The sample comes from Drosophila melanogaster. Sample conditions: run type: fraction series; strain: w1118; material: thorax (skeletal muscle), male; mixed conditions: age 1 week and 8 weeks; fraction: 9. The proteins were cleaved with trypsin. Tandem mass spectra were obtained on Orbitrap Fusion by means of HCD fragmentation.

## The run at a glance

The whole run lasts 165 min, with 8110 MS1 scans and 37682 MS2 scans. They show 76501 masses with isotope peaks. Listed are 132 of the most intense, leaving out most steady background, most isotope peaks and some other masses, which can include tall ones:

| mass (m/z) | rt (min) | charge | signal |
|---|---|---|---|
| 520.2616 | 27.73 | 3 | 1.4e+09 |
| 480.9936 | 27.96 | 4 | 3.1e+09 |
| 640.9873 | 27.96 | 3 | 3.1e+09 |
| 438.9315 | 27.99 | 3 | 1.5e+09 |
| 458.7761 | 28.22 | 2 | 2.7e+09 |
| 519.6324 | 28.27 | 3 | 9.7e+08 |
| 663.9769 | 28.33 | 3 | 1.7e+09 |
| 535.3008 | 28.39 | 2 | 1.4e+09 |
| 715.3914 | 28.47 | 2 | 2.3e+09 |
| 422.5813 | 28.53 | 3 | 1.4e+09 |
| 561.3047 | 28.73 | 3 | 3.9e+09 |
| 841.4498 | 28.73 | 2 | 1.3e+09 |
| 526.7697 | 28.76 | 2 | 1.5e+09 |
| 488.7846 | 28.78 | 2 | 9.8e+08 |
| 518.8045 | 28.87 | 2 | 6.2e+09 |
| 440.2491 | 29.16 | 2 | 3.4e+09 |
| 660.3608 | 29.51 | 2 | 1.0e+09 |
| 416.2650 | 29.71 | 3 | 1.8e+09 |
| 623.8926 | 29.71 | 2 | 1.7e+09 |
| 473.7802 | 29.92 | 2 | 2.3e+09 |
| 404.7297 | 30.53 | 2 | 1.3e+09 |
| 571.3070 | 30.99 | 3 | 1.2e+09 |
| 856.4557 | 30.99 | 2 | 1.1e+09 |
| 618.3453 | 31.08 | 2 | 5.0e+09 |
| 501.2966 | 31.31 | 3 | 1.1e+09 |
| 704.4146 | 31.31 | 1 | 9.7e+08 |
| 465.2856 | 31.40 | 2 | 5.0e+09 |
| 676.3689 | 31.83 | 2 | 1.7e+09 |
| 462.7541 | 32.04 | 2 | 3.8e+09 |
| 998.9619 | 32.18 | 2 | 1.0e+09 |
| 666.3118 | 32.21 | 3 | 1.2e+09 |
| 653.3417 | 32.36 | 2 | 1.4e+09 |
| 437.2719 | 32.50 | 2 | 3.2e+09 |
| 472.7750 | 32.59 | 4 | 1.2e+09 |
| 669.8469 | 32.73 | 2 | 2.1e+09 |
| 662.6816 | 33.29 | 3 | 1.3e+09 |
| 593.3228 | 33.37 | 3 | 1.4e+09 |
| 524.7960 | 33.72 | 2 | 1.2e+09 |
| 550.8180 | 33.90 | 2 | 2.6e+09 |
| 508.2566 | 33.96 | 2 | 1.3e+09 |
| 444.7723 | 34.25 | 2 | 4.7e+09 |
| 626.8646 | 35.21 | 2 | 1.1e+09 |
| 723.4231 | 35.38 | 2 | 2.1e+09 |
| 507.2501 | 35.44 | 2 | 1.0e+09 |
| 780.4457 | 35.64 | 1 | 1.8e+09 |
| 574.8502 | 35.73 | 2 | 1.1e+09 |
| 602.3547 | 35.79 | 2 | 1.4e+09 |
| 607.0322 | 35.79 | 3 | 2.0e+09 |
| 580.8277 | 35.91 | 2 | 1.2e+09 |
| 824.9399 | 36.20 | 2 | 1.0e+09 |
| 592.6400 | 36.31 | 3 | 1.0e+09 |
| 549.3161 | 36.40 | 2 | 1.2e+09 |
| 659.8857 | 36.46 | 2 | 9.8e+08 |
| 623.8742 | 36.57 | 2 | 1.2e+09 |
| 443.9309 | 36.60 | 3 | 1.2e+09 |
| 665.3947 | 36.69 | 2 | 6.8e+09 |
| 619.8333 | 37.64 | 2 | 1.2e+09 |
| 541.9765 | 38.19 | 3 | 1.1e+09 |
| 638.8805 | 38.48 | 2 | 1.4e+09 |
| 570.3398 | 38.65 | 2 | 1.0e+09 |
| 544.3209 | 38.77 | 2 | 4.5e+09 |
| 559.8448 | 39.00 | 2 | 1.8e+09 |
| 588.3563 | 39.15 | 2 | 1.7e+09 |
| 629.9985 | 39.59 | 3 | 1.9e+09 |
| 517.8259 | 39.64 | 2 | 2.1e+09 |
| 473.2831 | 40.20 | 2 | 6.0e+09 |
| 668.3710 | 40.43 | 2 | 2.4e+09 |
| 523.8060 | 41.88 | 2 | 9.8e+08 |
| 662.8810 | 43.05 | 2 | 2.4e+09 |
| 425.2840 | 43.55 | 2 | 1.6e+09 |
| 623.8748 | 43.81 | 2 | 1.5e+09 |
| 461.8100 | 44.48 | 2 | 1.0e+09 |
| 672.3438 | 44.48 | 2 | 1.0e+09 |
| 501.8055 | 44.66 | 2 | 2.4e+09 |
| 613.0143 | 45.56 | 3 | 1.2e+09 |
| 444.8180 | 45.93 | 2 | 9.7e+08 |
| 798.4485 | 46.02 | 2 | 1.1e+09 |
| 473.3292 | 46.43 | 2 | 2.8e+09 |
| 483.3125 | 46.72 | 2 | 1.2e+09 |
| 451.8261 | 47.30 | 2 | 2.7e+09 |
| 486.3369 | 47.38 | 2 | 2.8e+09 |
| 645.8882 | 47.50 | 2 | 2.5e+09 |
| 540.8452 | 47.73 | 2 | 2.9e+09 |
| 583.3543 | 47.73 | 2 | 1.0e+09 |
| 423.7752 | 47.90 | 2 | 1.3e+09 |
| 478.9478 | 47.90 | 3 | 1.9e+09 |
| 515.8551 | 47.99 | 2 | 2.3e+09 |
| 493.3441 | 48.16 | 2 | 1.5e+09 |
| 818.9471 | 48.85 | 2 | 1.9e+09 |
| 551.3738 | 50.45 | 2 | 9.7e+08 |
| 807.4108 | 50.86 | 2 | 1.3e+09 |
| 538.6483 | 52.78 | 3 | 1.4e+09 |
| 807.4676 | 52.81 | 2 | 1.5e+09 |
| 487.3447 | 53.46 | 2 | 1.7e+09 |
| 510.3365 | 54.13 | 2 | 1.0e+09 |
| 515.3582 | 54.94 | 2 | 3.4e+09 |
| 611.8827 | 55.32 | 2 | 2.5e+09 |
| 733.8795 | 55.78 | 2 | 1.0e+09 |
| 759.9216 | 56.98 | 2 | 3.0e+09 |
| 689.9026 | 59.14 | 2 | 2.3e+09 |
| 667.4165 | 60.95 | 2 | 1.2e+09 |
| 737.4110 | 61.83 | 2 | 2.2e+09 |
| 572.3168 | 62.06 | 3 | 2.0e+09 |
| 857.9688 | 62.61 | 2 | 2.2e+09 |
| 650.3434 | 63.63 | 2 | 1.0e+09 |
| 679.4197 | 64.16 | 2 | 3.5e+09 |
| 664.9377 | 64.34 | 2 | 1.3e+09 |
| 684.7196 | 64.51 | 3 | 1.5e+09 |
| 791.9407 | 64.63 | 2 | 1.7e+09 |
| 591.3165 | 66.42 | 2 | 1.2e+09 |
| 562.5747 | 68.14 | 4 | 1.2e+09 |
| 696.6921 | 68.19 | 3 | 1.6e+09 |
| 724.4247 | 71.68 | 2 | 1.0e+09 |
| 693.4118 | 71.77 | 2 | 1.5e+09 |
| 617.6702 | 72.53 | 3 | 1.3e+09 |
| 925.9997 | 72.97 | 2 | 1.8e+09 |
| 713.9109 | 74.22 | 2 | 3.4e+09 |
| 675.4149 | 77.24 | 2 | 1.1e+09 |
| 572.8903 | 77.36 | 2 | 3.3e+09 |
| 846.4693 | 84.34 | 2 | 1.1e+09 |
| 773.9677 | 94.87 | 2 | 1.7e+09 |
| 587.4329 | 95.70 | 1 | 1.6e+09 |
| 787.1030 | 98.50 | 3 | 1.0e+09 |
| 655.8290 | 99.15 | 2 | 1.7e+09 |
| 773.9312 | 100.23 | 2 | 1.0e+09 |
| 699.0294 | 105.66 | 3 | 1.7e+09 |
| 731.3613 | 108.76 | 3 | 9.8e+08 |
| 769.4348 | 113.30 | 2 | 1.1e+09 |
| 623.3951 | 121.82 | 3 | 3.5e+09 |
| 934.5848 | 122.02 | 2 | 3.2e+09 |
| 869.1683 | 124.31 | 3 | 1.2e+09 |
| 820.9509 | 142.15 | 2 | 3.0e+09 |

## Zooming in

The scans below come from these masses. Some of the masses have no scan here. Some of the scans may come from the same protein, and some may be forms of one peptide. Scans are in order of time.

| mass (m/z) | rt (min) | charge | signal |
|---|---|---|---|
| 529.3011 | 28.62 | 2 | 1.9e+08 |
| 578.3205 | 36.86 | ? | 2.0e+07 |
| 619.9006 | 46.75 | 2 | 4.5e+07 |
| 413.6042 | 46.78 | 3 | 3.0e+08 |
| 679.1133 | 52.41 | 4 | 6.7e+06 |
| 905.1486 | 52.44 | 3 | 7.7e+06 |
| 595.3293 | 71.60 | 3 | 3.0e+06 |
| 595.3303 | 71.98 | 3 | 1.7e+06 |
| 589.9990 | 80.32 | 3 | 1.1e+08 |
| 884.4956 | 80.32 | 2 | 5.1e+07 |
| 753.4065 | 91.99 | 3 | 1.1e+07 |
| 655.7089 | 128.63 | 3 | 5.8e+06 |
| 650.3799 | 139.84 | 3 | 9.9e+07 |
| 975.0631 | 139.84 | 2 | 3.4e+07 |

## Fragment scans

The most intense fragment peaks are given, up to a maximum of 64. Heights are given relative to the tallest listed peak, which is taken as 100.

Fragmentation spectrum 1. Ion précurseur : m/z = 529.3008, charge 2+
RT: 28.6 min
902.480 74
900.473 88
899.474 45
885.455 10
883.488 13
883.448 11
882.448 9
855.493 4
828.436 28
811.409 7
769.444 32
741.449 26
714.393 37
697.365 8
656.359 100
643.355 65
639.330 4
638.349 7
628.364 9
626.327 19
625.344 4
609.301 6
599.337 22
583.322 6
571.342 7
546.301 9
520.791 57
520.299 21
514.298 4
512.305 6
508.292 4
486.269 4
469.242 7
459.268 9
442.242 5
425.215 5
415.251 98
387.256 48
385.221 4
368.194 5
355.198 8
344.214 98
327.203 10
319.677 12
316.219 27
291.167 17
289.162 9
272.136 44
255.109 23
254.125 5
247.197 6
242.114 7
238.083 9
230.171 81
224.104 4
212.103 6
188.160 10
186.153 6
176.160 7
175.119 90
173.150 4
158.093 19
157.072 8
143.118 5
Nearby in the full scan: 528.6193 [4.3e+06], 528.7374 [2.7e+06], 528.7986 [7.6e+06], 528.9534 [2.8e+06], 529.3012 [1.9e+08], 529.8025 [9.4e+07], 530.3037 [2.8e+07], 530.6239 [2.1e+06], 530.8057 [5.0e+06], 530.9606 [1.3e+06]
Likeliest peptide: (+229.16)-NAPSGLNR
Conf.: secure
Identified fragments:
656.359 b5
344.214 b1
415.251 b2
175.119 y1
230.171 tag ion
643.355 y6
520.791 prec-NH3++
387.256 a2
272.136 y2-NH3
714.393 y7
769.444 b6
316.219 a1
741.449 a6
599.337 b4
520.299 prec-H2O++
626.327 y6-NH3
158.093 y1-NH3
883.488 b7
628.364 a5
459.268 y4
289.162 y2
546.301 y5
355.198 PSGL internal
697.365 y7-NH3
638.349 b5-H2O
242.114 PSG internal
469.242 PSGLN internal
571.342 a4
512.305 b3
442.242 y4-NH3
224.104 PSG-H2O internal
385.221 y3-NH3
625.344 y6-H2O
639.330 b5-NH3
855.493 a7

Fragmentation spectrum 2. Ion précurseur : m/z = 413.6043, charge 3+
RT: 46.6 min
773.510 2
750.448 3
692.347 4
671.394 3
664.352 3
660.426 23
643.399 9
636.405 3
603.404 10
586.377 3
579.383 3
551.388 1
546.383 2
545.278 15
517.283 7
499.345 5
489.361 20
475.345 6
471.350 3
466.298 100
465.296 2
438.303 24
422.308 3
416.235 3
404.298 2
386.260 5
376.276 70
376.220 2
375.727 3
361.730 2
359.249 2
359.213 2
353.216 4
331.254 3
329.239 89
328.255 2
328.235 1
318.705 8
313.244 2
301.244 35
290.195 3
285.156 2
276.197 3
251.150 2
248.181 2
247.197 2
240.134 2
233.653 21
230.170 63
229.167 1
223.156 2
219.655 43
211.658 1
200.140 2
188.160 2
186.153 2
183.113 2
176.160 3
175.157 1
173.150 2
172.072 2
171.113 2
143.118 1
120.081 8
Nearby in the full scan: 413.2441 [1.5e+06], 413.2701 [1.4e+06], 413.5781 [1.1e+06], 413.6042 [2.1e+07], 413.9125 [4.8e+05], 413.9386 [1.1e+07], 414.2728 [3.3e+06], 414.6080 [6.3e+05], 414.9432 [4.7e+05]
Likeliest peptide: (+229.16)-VHLGNLK(+229.16)
Conf.: secure
Identified fragments:
466.298 b2
329.239 b1
376.276 y1
230.170 tag ion
301.244 a1
438.303 a2
660.426 y4
233.653 b2++
489.361 y2
603.404 y3
643.399 y4-NH3
318.705 b4++
636.405 b4
375.727 b5++
579.383 b3
750.448 b5
586.377 y3-NH3
290.195 b3++
471.350 y2-H2O
285.156 LGN internal
251.150 HL internal
171.113 LG internal
172.072 GN internal
223.156 HL-CO internal
359.249 y1-NH3
773.510 y5
143.118 LG-CO internal
551.388 a3

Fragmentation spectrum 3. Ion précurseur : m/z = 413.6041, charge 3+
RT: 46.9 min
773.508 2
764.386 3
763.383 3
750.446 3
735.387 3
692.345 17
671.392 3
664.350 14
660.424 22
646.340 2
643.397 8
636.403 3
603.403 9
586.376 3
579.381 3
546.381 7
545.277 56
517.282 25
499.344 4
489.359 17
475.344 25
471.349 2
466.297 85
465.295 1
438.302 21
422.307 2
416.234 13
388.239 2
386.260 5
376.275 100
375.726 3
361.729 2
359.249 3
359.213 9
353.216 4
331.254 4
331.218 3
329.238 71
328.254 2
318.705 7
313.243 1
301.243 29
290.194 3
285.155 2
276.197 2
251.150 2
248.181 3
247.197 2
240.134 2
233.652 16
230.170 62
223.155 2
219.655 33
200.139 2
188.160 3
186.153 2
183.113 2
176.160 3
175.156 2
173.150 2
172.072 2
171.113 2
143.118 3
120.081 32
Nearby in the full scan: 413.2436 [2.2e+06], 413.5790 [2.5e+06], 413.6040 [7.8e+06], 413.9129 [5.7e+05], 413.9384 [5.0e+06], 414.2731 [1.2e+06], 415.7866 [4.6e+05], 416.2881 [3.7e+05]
Same precursor as scan 2 and at about the same time. Shared peaks include scan 2's b4++, b5, b5++, y1, y2, y3, y4 and y5.
Likeliest peptide: (+229.16)-VHLGNLK(+229.16)
Conf.: secure
Identified fragments:
376.275 y1
466.297 b2
329.238 b1
230.170 tag ion
301.243 a1
660.424 y4
438.302 a2
489.359 y2
233.652 b2++
603.403 y3
643.397 y4-NH3
318.705 b4++
636.403 b4
143.118 LG-CO internal
375.726 b5++
750.446 b5
579.381 b3
586.376 y3-NH3
359.249 y1-NH3
290.194 b3++
471.349 y2-H2O
773.508 y5
171.113 LG internal
251.150 HL internal
223.155 HL-CO internal
285.155 LGN internal
172.072 GN internal

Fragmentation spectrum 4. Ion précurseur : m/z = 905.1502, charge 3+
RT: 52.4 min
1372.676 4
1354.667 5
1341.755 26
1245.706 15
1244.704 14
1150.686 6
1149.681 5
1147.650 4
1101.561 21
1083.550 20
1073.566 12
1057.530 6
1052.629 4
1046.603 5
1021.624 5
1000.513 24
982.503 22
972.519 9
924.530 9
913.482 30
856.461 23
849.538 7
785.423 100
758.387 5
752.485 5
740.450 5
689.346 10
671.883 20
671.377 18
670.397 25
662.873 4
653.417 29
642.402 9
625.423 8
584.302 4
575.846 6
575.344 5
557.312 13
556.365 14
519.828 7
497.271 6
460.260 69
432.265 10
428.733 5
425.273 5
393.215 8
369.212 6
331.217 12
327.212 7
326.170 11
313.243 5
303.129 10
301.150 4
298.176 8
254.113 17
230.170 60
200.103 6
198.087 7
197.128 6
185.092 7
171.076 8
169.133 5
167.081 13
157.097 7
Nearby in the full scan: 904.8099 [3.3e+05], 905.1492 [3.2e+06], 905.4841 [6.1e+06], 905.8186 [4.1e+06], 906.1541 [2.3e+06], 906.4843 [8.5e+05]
Likeliest peptide: (+229.16)-TEPLDAGSTPSSPPTK(+229.16)PVTAQSS
Conf.: secure
Identified fragments:
785.423 b5
460.260 b2
230.170 tag ion
913.482 b7
653.417 PPTK(+229.16) internal
1341.755 y11
670.397 b4
1000.513 b8
856.461 b6
982.503 b8-H2O
1101.561 b9
1083.550 b9-H2O
671.883 y11++ M+1
671.377 y11++
1245.706 y10 M+1
1244.704 y10
556.365 PTK(+229.16) internal
167.081 PS-H2O internal
557.312 b3
331.217 b1
1073.566 a9
326.170 PLD internal
432.265 a2
303.129 y3-H2O
689.346 y7
642.402 a4
972.519 a8
298.176 PVT internal
185.092 PS internal
157.097 PS-CO internal
849.538 PPTK(+229.16)PV internal
497.271 PVTAQ internal
197.128 PV internal
200.103 AQ internal
369.212 PVTA internal
752.485 PTK(+229.16)PV internal
1354.667 b12-H2O
1046.603 y8
169.133 PV-CO internal
1147.650 y9
1372.676 b12
662.873 y11-NH3++
584.302 PVTAQS internal
301.150 TAQ internal

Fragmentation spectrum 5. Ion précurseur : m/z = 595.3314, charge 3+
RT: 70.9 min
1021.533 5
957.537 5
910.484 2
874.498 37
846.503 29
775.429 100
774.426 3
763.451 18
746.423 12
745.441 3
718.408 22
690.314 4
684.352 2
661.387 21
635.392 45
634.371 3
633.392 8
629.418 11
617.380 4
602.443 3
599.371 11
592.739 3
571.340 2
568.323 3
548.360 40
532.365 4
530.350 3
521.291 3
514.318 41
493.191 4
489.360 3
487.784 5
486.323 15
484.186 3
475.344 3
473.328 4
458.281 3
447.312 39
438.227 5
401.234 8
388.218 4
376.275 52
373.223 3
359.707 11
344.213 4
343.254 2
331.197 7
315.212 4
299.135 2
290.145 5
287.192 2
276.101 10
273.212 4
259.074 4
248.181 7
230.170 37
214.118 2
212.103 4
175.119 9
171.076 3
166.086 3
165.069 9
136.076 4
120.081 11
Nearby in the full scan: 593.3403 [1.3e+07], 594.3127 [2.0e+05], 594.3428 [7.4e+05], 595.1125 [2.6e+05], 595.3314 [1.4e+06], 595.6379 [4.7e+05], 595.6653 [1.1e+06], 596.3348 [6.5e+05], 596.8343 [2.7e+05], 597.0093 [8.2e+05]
Likeliest peptide: (+229.16)-GGGLFGGVM(+15.99)QSTAK(+229.16)
Conf.: secure
Identified fragments:
775.429 b7
376.275 y1
635.392 y4
514.318 b4
548.360 y3
447.312 y2
230.170 tag ion
874.498 b8
846.503 a8
718.408 b6
661.387 b5
763.451 y5
486.323 a4
746.423 y5-NH3
120.081 F immonium
276.101 M(+15.99)Q internal
401.234 b3
633.392 a5
957.537 b9-CH4SO
1021.533 b9
344.213 b2
617.380 y4-H2O
373.223 y5-H2O++
745.441 y5-H2O
530.350 y3-H2O
910.484 y6
287.192 b1
214.118 GGV internal

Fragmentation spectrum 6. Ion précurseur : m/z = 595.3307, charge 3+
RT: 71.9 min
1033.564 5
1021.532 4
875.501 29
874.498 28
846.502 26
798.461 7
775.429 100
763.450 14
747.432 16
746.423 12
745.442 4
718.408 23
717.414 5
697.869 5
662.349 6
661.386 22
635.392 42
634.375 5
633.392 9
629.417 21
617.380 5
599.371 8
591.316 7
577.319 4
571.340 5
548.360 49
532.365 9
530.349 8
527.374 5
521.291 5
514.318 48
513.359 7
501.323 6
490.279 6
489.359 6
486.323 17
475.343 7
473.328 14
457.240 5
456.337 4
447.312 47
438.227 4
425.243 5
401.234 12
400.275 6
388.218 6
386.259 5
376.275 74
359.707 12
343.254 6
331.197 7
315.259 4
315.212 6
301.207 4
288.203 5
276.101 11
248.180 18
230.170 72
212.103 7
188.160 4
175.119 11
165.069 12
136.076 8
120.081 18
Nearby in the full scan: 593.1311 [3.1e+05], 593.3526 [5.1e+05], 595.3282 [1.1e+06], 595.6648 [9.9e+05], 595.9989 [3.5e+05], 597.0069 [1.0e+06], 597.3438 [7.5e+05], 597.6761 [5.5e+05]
The same precursor as scan 5. Shared peaks include that scan's b7, b8, b9, y1, y2, y3, y4 and y5.
Likeliest peptide: (+229.16)-GGGLFGGVM(+15.99)QSTAK(+229.16)
Conf.: secure
Identified fragments:
775.429 b7
376.275 y1
230.170 tag ion
548.360 y3
514.318 b4
447.312 y2
635.392 y4
875.501 b8 M+1
874.498 b8
846.502 a8
718.408 b6
661.386 b5
120.081 F immonium
486.323 a4
747.432 a7
763.450 y5
401.234 b3
746.423 y5-NH3
276.101 M(+15.99)Q internal
633.392 a5
530.349 y3-H2O
617.380 y4-H2O
1021.532 b9
745.442 y5-H2O

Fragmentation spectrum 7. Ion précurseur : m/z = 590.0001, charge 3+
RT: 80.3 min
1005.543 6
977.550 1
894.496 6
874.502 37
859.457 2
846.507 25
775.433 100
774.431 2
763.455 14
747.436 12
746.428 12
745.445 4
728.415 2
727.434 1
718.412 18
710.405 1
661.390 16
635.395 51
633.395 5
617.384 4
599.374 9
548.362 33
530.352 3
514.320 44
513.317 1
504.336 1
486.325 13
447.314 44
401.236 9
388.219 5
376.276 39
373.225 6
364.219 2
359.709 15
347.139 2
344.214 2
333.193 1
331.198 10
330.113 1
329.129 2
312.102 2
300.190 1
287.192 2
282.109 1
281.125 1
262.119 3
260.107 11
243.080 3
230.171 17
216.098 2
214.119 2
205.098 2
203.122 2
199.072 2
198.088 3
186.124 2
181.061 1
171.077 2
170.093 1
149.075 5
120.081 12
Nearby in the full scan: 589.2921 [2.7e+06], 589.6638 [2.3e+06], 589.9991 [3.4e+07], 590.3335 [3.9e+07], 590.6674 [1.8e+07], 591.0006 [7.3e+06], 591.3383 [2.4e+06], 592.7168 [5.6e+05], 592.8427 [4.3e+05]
Compared with scan 6, the neutral mass is about 15.99 Da lighter. The peaks in common include scan 6's b6, b7, b8, y1, y2, y3, y4 and y5. Shifted by that mass: scan 6's b9 to 1005.543.
Likeliest peptide: (+229.16)-GGGLFGGVMQSTAK(+229.16)
Conf.: secure
Identified fragments:
775.433 b7
635.395 y4
514.320 b4
447.314 y2
376.276 y1
874.502 b8
548.362 y3
846.507 a8
718.412 b6
230.171 tag ion
661.390 b5
763.455 y5
486.325 a4
120.081 F immonium
747.436 a7
746.428 y5-NH3
260.107 MQ internal
401.236 b3
1005.543 b9
894.496 y6
373.225 y5-H2O++
633.395 a5
745.445 y5-H2O
617.384 y4-H2O
198.088 QS-H2O internal
262.119 FGG internal
530.352 y3-H2O
216.098 QS internal
329.129 MQS-H2O internal
344.214 b2
347.139 MQS internal
287.192 b1
214.119 GGV internal
205.098 FG internal
977.550 a9

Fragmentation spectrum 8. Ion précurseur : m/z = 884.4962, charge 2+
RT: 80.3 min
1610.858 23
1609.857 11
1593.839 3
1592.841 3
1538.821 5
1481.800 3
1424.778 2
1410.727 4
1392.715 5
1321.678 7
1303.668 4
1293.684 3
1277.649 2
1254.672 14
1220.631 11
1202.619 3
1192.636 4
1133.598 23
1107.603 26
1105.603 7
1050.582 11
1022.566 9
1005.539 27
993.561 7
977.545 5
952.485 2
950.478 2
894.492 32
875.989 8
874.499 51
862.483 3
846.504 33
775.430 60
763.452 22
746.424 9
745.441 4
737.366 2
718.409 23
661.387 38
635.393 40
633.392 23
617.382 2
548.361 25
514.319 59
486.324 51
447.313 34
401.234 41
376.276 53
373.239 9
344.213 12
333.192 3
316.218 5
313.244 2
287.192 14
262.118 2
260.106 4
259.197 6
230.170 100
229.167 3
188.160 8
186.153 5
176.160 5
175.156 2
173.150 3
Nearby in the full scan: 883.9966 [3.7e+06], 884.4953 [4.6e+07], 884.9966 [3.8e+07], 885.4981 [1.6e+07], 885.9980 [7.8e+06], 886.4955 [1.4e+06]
Same neutral mass as scan 7, in a different charge state and at about the same time. The peaks in common include that scan's b8, b9, y1, y2, y3, y4, y5 and y6.
Likeliest peptide: (+229.16)-GGGLFGGVMQSTAK(+229.16)
Conf.: secure
Identified fragments:
230.170 tag ion
775.430 b7
514.319 b4
376.276 y1
486.324 a4
874.499 b8
401.234 b3
635.393 y4
661.387 b5
447.313 y2
846.504 a8
894.492 y6
1005.539 b9
1107.603 y9
548.361 y3
718.409 b6
633.392 a5
1133.598 b10
763.452 y5
1254.672 y10
287.192 b1
344.213 b2
1220.631 b11
1050.582 y8
373.239 a3
746.424 y5-NH3
875.989 prec-NH3++
1321.678 b12
1105.603 a10
993.561 y7
259.197 a1
1392.715 b13
316.218 a2
977.545 a9
260.106 MQ internal
1303.668 b12-H2O
1192.636 a11
745.441 y5-H2O
1293.684 a12
1481.800 y13
1202.619 b11-H2O
262.118 FGG internal
617.382 y4-H2O
1424.778 y12

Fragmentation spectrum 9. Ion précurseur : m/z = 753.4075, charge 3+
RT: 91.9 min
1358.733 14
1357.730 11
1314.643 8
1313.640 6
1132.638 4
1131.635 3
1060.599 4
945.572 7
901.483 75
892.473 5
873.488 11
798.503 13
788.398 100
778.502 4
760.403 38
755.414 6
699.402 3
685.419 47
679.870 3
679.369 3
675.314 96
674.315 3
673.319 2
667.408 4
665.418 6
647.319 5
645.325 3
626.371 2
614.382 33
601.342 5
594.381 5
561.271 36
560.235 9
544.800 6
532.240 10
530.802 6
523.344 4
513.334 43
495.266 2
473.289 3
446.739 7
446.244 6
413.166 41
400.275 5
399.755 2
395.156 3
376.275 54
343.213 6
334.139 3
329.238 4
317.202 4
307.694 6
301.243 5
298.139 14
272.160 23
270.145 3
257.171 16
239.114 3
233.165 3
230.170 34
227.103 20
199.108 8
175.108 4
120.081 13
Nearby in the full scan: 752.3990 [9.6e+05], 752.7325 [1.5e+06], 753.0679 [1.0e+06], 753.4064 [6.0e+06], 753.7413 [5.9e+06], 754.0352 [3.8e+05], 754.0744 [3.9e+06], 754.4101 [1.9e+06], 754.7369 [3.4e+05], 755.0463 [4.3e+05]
Likeliest peptide: (+229.16)-SEDNLIPEADFIATHK(+229.16)
Conf.: secure
Identified fragments:
788.398 b5
675.314 b4
901.483 b6
376.275 y1
685.419 y4
513.334 y2
413.166 PEAD internal
760.403 a5
561.271 b3
230.170 tag ion
614.382 y3
227.103 PE internal
257.171 y2++
298.139 PEA internal
1358.733 y10 M+1
798.503 y5
120.081 F immonium
1357.730 y10
873.488 a6
560.235 PEADF internal
199.108 PE-CO internal
1314.643 b10 M+1
945.572 y6
1313.640 b10
530.802 y7++
343.213 y4++
446.244 b2
307.694 y3++
647.319 a4
667.408 y4-H2O
1060.599 y7
1132.638 y8 M+1
317.202 b1
679.870 y10++ M+1
1131.635 y8
239.114 TH internal
679.369 y10++
334.139 ADF internal
473.289 y6++
399.755 y5++
673.319 PEADFI internal

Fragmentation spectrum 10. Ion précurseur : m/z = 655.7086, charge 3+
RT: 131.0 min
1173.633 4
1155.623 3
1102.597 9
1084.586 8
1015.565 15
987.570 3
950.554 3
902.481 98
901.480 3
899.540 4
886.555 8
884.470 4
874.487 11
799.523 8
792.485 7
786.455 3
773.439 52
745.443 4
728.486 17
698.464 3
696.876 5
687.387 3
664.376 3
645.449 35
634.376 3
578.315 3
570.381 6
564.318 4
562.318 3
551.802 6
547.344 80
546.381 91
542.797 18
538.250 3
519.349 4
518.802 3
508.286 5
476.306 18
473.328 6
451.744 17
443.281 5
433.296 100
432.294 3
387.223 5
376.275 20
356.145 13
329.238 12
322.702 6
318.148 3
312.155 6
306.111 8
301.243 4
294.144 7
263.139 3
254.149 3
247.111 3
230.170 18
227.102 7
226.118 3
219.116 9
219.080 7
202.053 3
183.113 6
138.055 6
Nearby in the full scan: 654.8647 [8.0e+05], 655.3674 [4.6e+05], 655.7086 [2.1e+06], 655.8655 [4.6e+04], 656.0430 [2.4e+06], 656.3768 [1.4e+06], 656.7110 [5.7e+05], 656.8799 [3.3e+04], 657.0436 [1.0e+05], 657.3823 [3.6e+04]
Likeliest peptide: (+229.16)-VFAPEEISAM(+15.99)VLGK(+229.16)
Conf.: secure
Identified fragments:
433.296 y2
902.481 b6
546.381 y3
547.344 b3
773.439 b5
645.449 y4
376.275 y1
230.170 tag ion
476.306 b2
728.486 y5-CH4SO
1015.565 b7
356.145 PEE internal
329.238 b1
874.487 a6
1102.597 b8
219.116 M(+15.99)V-CO internal
1084.586 b8-H2O
886.555 y7-CH4SO
306.111 SAM(+15.99) internal
799.523 y6-CH4SO
792.485 y5
219.080 AM(+15.99) internal
227.102 PE internal
519.349 a3
1173.633 b9
745.443 a5
301.243 a1
884.470 b6-H2O
1155.623 b9-H2O
950.554 y7
247.111 M(+15.99)V internal
987.570 a7
318.148 AM(+15.99)V internal
634.376 prec-CH4SO+++

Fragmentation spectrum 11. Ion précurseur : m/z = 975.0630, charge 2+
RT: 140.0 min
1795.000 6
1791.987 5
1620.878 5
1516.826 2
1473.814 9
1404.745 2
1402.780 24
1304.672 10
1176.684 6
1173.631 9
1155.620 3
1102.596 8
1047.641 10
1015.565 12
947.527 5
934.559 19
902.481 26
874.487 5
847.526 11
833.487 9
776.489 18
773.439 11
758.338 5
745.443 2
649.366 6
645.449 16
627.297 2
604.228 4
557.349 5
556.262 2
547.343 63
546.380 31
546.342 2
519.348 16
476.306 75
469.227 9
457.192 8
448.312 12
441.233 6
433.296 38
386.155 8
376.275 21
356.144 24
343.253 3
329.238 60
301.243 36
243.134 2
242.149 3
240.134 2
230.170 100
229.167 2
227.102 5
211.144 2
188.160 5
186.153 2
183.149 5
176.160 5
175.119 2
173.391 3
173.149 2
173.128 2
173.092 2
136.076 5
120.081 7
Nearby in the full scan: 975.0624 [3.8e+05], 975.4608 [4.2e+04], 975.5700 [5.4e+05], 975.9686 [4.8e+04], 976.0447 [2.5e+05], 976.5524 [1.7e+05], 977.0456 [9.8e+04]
Relative to scan 10, this peptide measures about 15.99 Da lighter. Recurring here: scan 10's b6, b7, b8, b9, y1, y2, y3 and y4. Shifted by that mass: that scan's y5 to 776.489, y7 to 934.559.
Likeliest peptide: (+229.16)-VFAPEEISAMVLGK(+229.16)
Conf.: secure
Identified fragments:
230.170 tag ion
476.306 b2
547.343 b3
329.238 b1
433.296 y2
301.243 a1
546.380 y3
902.481 b6
356.144 PEE internal
1402.780 y11
376.275 y1
934.559 y7
776.489 y5
645.449 y4
519.348 a3
448.312 a2
1015.565 b7
773.439 b5
847.526 y6
1304.672 b10
1047.641 y8
1173.631 b9
469.227 PEEI internal
1473.814 y12
1102.596 b8
120.081 F immonium
1176.684 y9
227.102 PE internal
874.487 a6
1620.878 y13
1155.620 b9-H2O
243.134 EI internal
745.443 a5
1516.826 b12
556.262 PEEIS internal
627.297 PEEISA internal

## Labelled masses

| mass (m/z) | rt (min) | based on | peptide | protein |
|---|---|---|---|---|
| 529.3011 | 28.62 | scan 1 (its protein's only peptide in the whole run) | (+229.16)-NAPSGLNR | MIP28909p (E8NH43) (rests on one peptide) |
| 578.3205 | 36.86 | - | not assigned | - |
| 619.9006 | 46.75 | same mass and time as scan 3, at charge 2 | (+229.16)-VHLGNLK(+229.16) | Afg3l2 |
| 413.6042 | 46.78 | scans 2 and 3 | (+229.16)-VHLGNLK(+229.16) | Afg3l2 |
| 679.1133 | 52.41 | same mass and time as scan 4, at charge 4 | (+229.16)-TEPLDAGSTPSSPPTK(+229.16)PVTAQSS | Afg3l2 |
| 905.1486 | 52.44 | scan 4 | (+229.16)-TEPLDAGSTPSSPPTK(+229.16)PVTAQSS | Afg3l2 |
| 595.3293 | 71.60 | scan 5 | (+229.16)-GGGLFGGVM(+15.99)QSTAK(+229.16) | Afg3l2 |
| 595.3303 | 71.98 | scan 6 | (+229.16)-GGGLFGGVM(+15.99)QSTAK(+229.16) | Afg3l2 |
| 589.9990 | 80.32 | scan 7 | (+229.16)-GGGLFGGVMQSTAK(+229.16) | Afg3l2 |
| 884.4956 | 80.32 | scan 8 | (+229.16)-GGGLFGGVMQSTAK(+229.16) | Afg3l2 |
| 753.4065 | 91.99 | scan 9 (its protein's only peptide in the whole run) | (+229.16)-SEDNLIPEADFIATHK(+229.16) | Sf3a1 (rests on one peptide) |
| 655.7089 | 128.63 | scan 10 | (+229.16)-VFAPEEISAM(+15.99)VLGK(+229.16) | Hsc70-3 |
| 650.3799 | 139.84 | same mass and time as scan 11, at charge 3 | (+229.16)-VFAPEEISAMVLGK(+229.16) | Hsc70-3 |
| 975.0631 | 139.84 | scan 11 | (+229.16)-VFAPEEISAMVLGK(+229.16) | Hsc70-3 |

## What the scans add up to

- Scans 2, 3, 4, 5, 6, 7 and 8: 3 peptides of AFG3 like matrix AAA peptidase subunit 2, isoform A (Afg3l2, Q8T4G5). These scans cover residues 303-316, 509-515 and 804-826 of its 826 residues.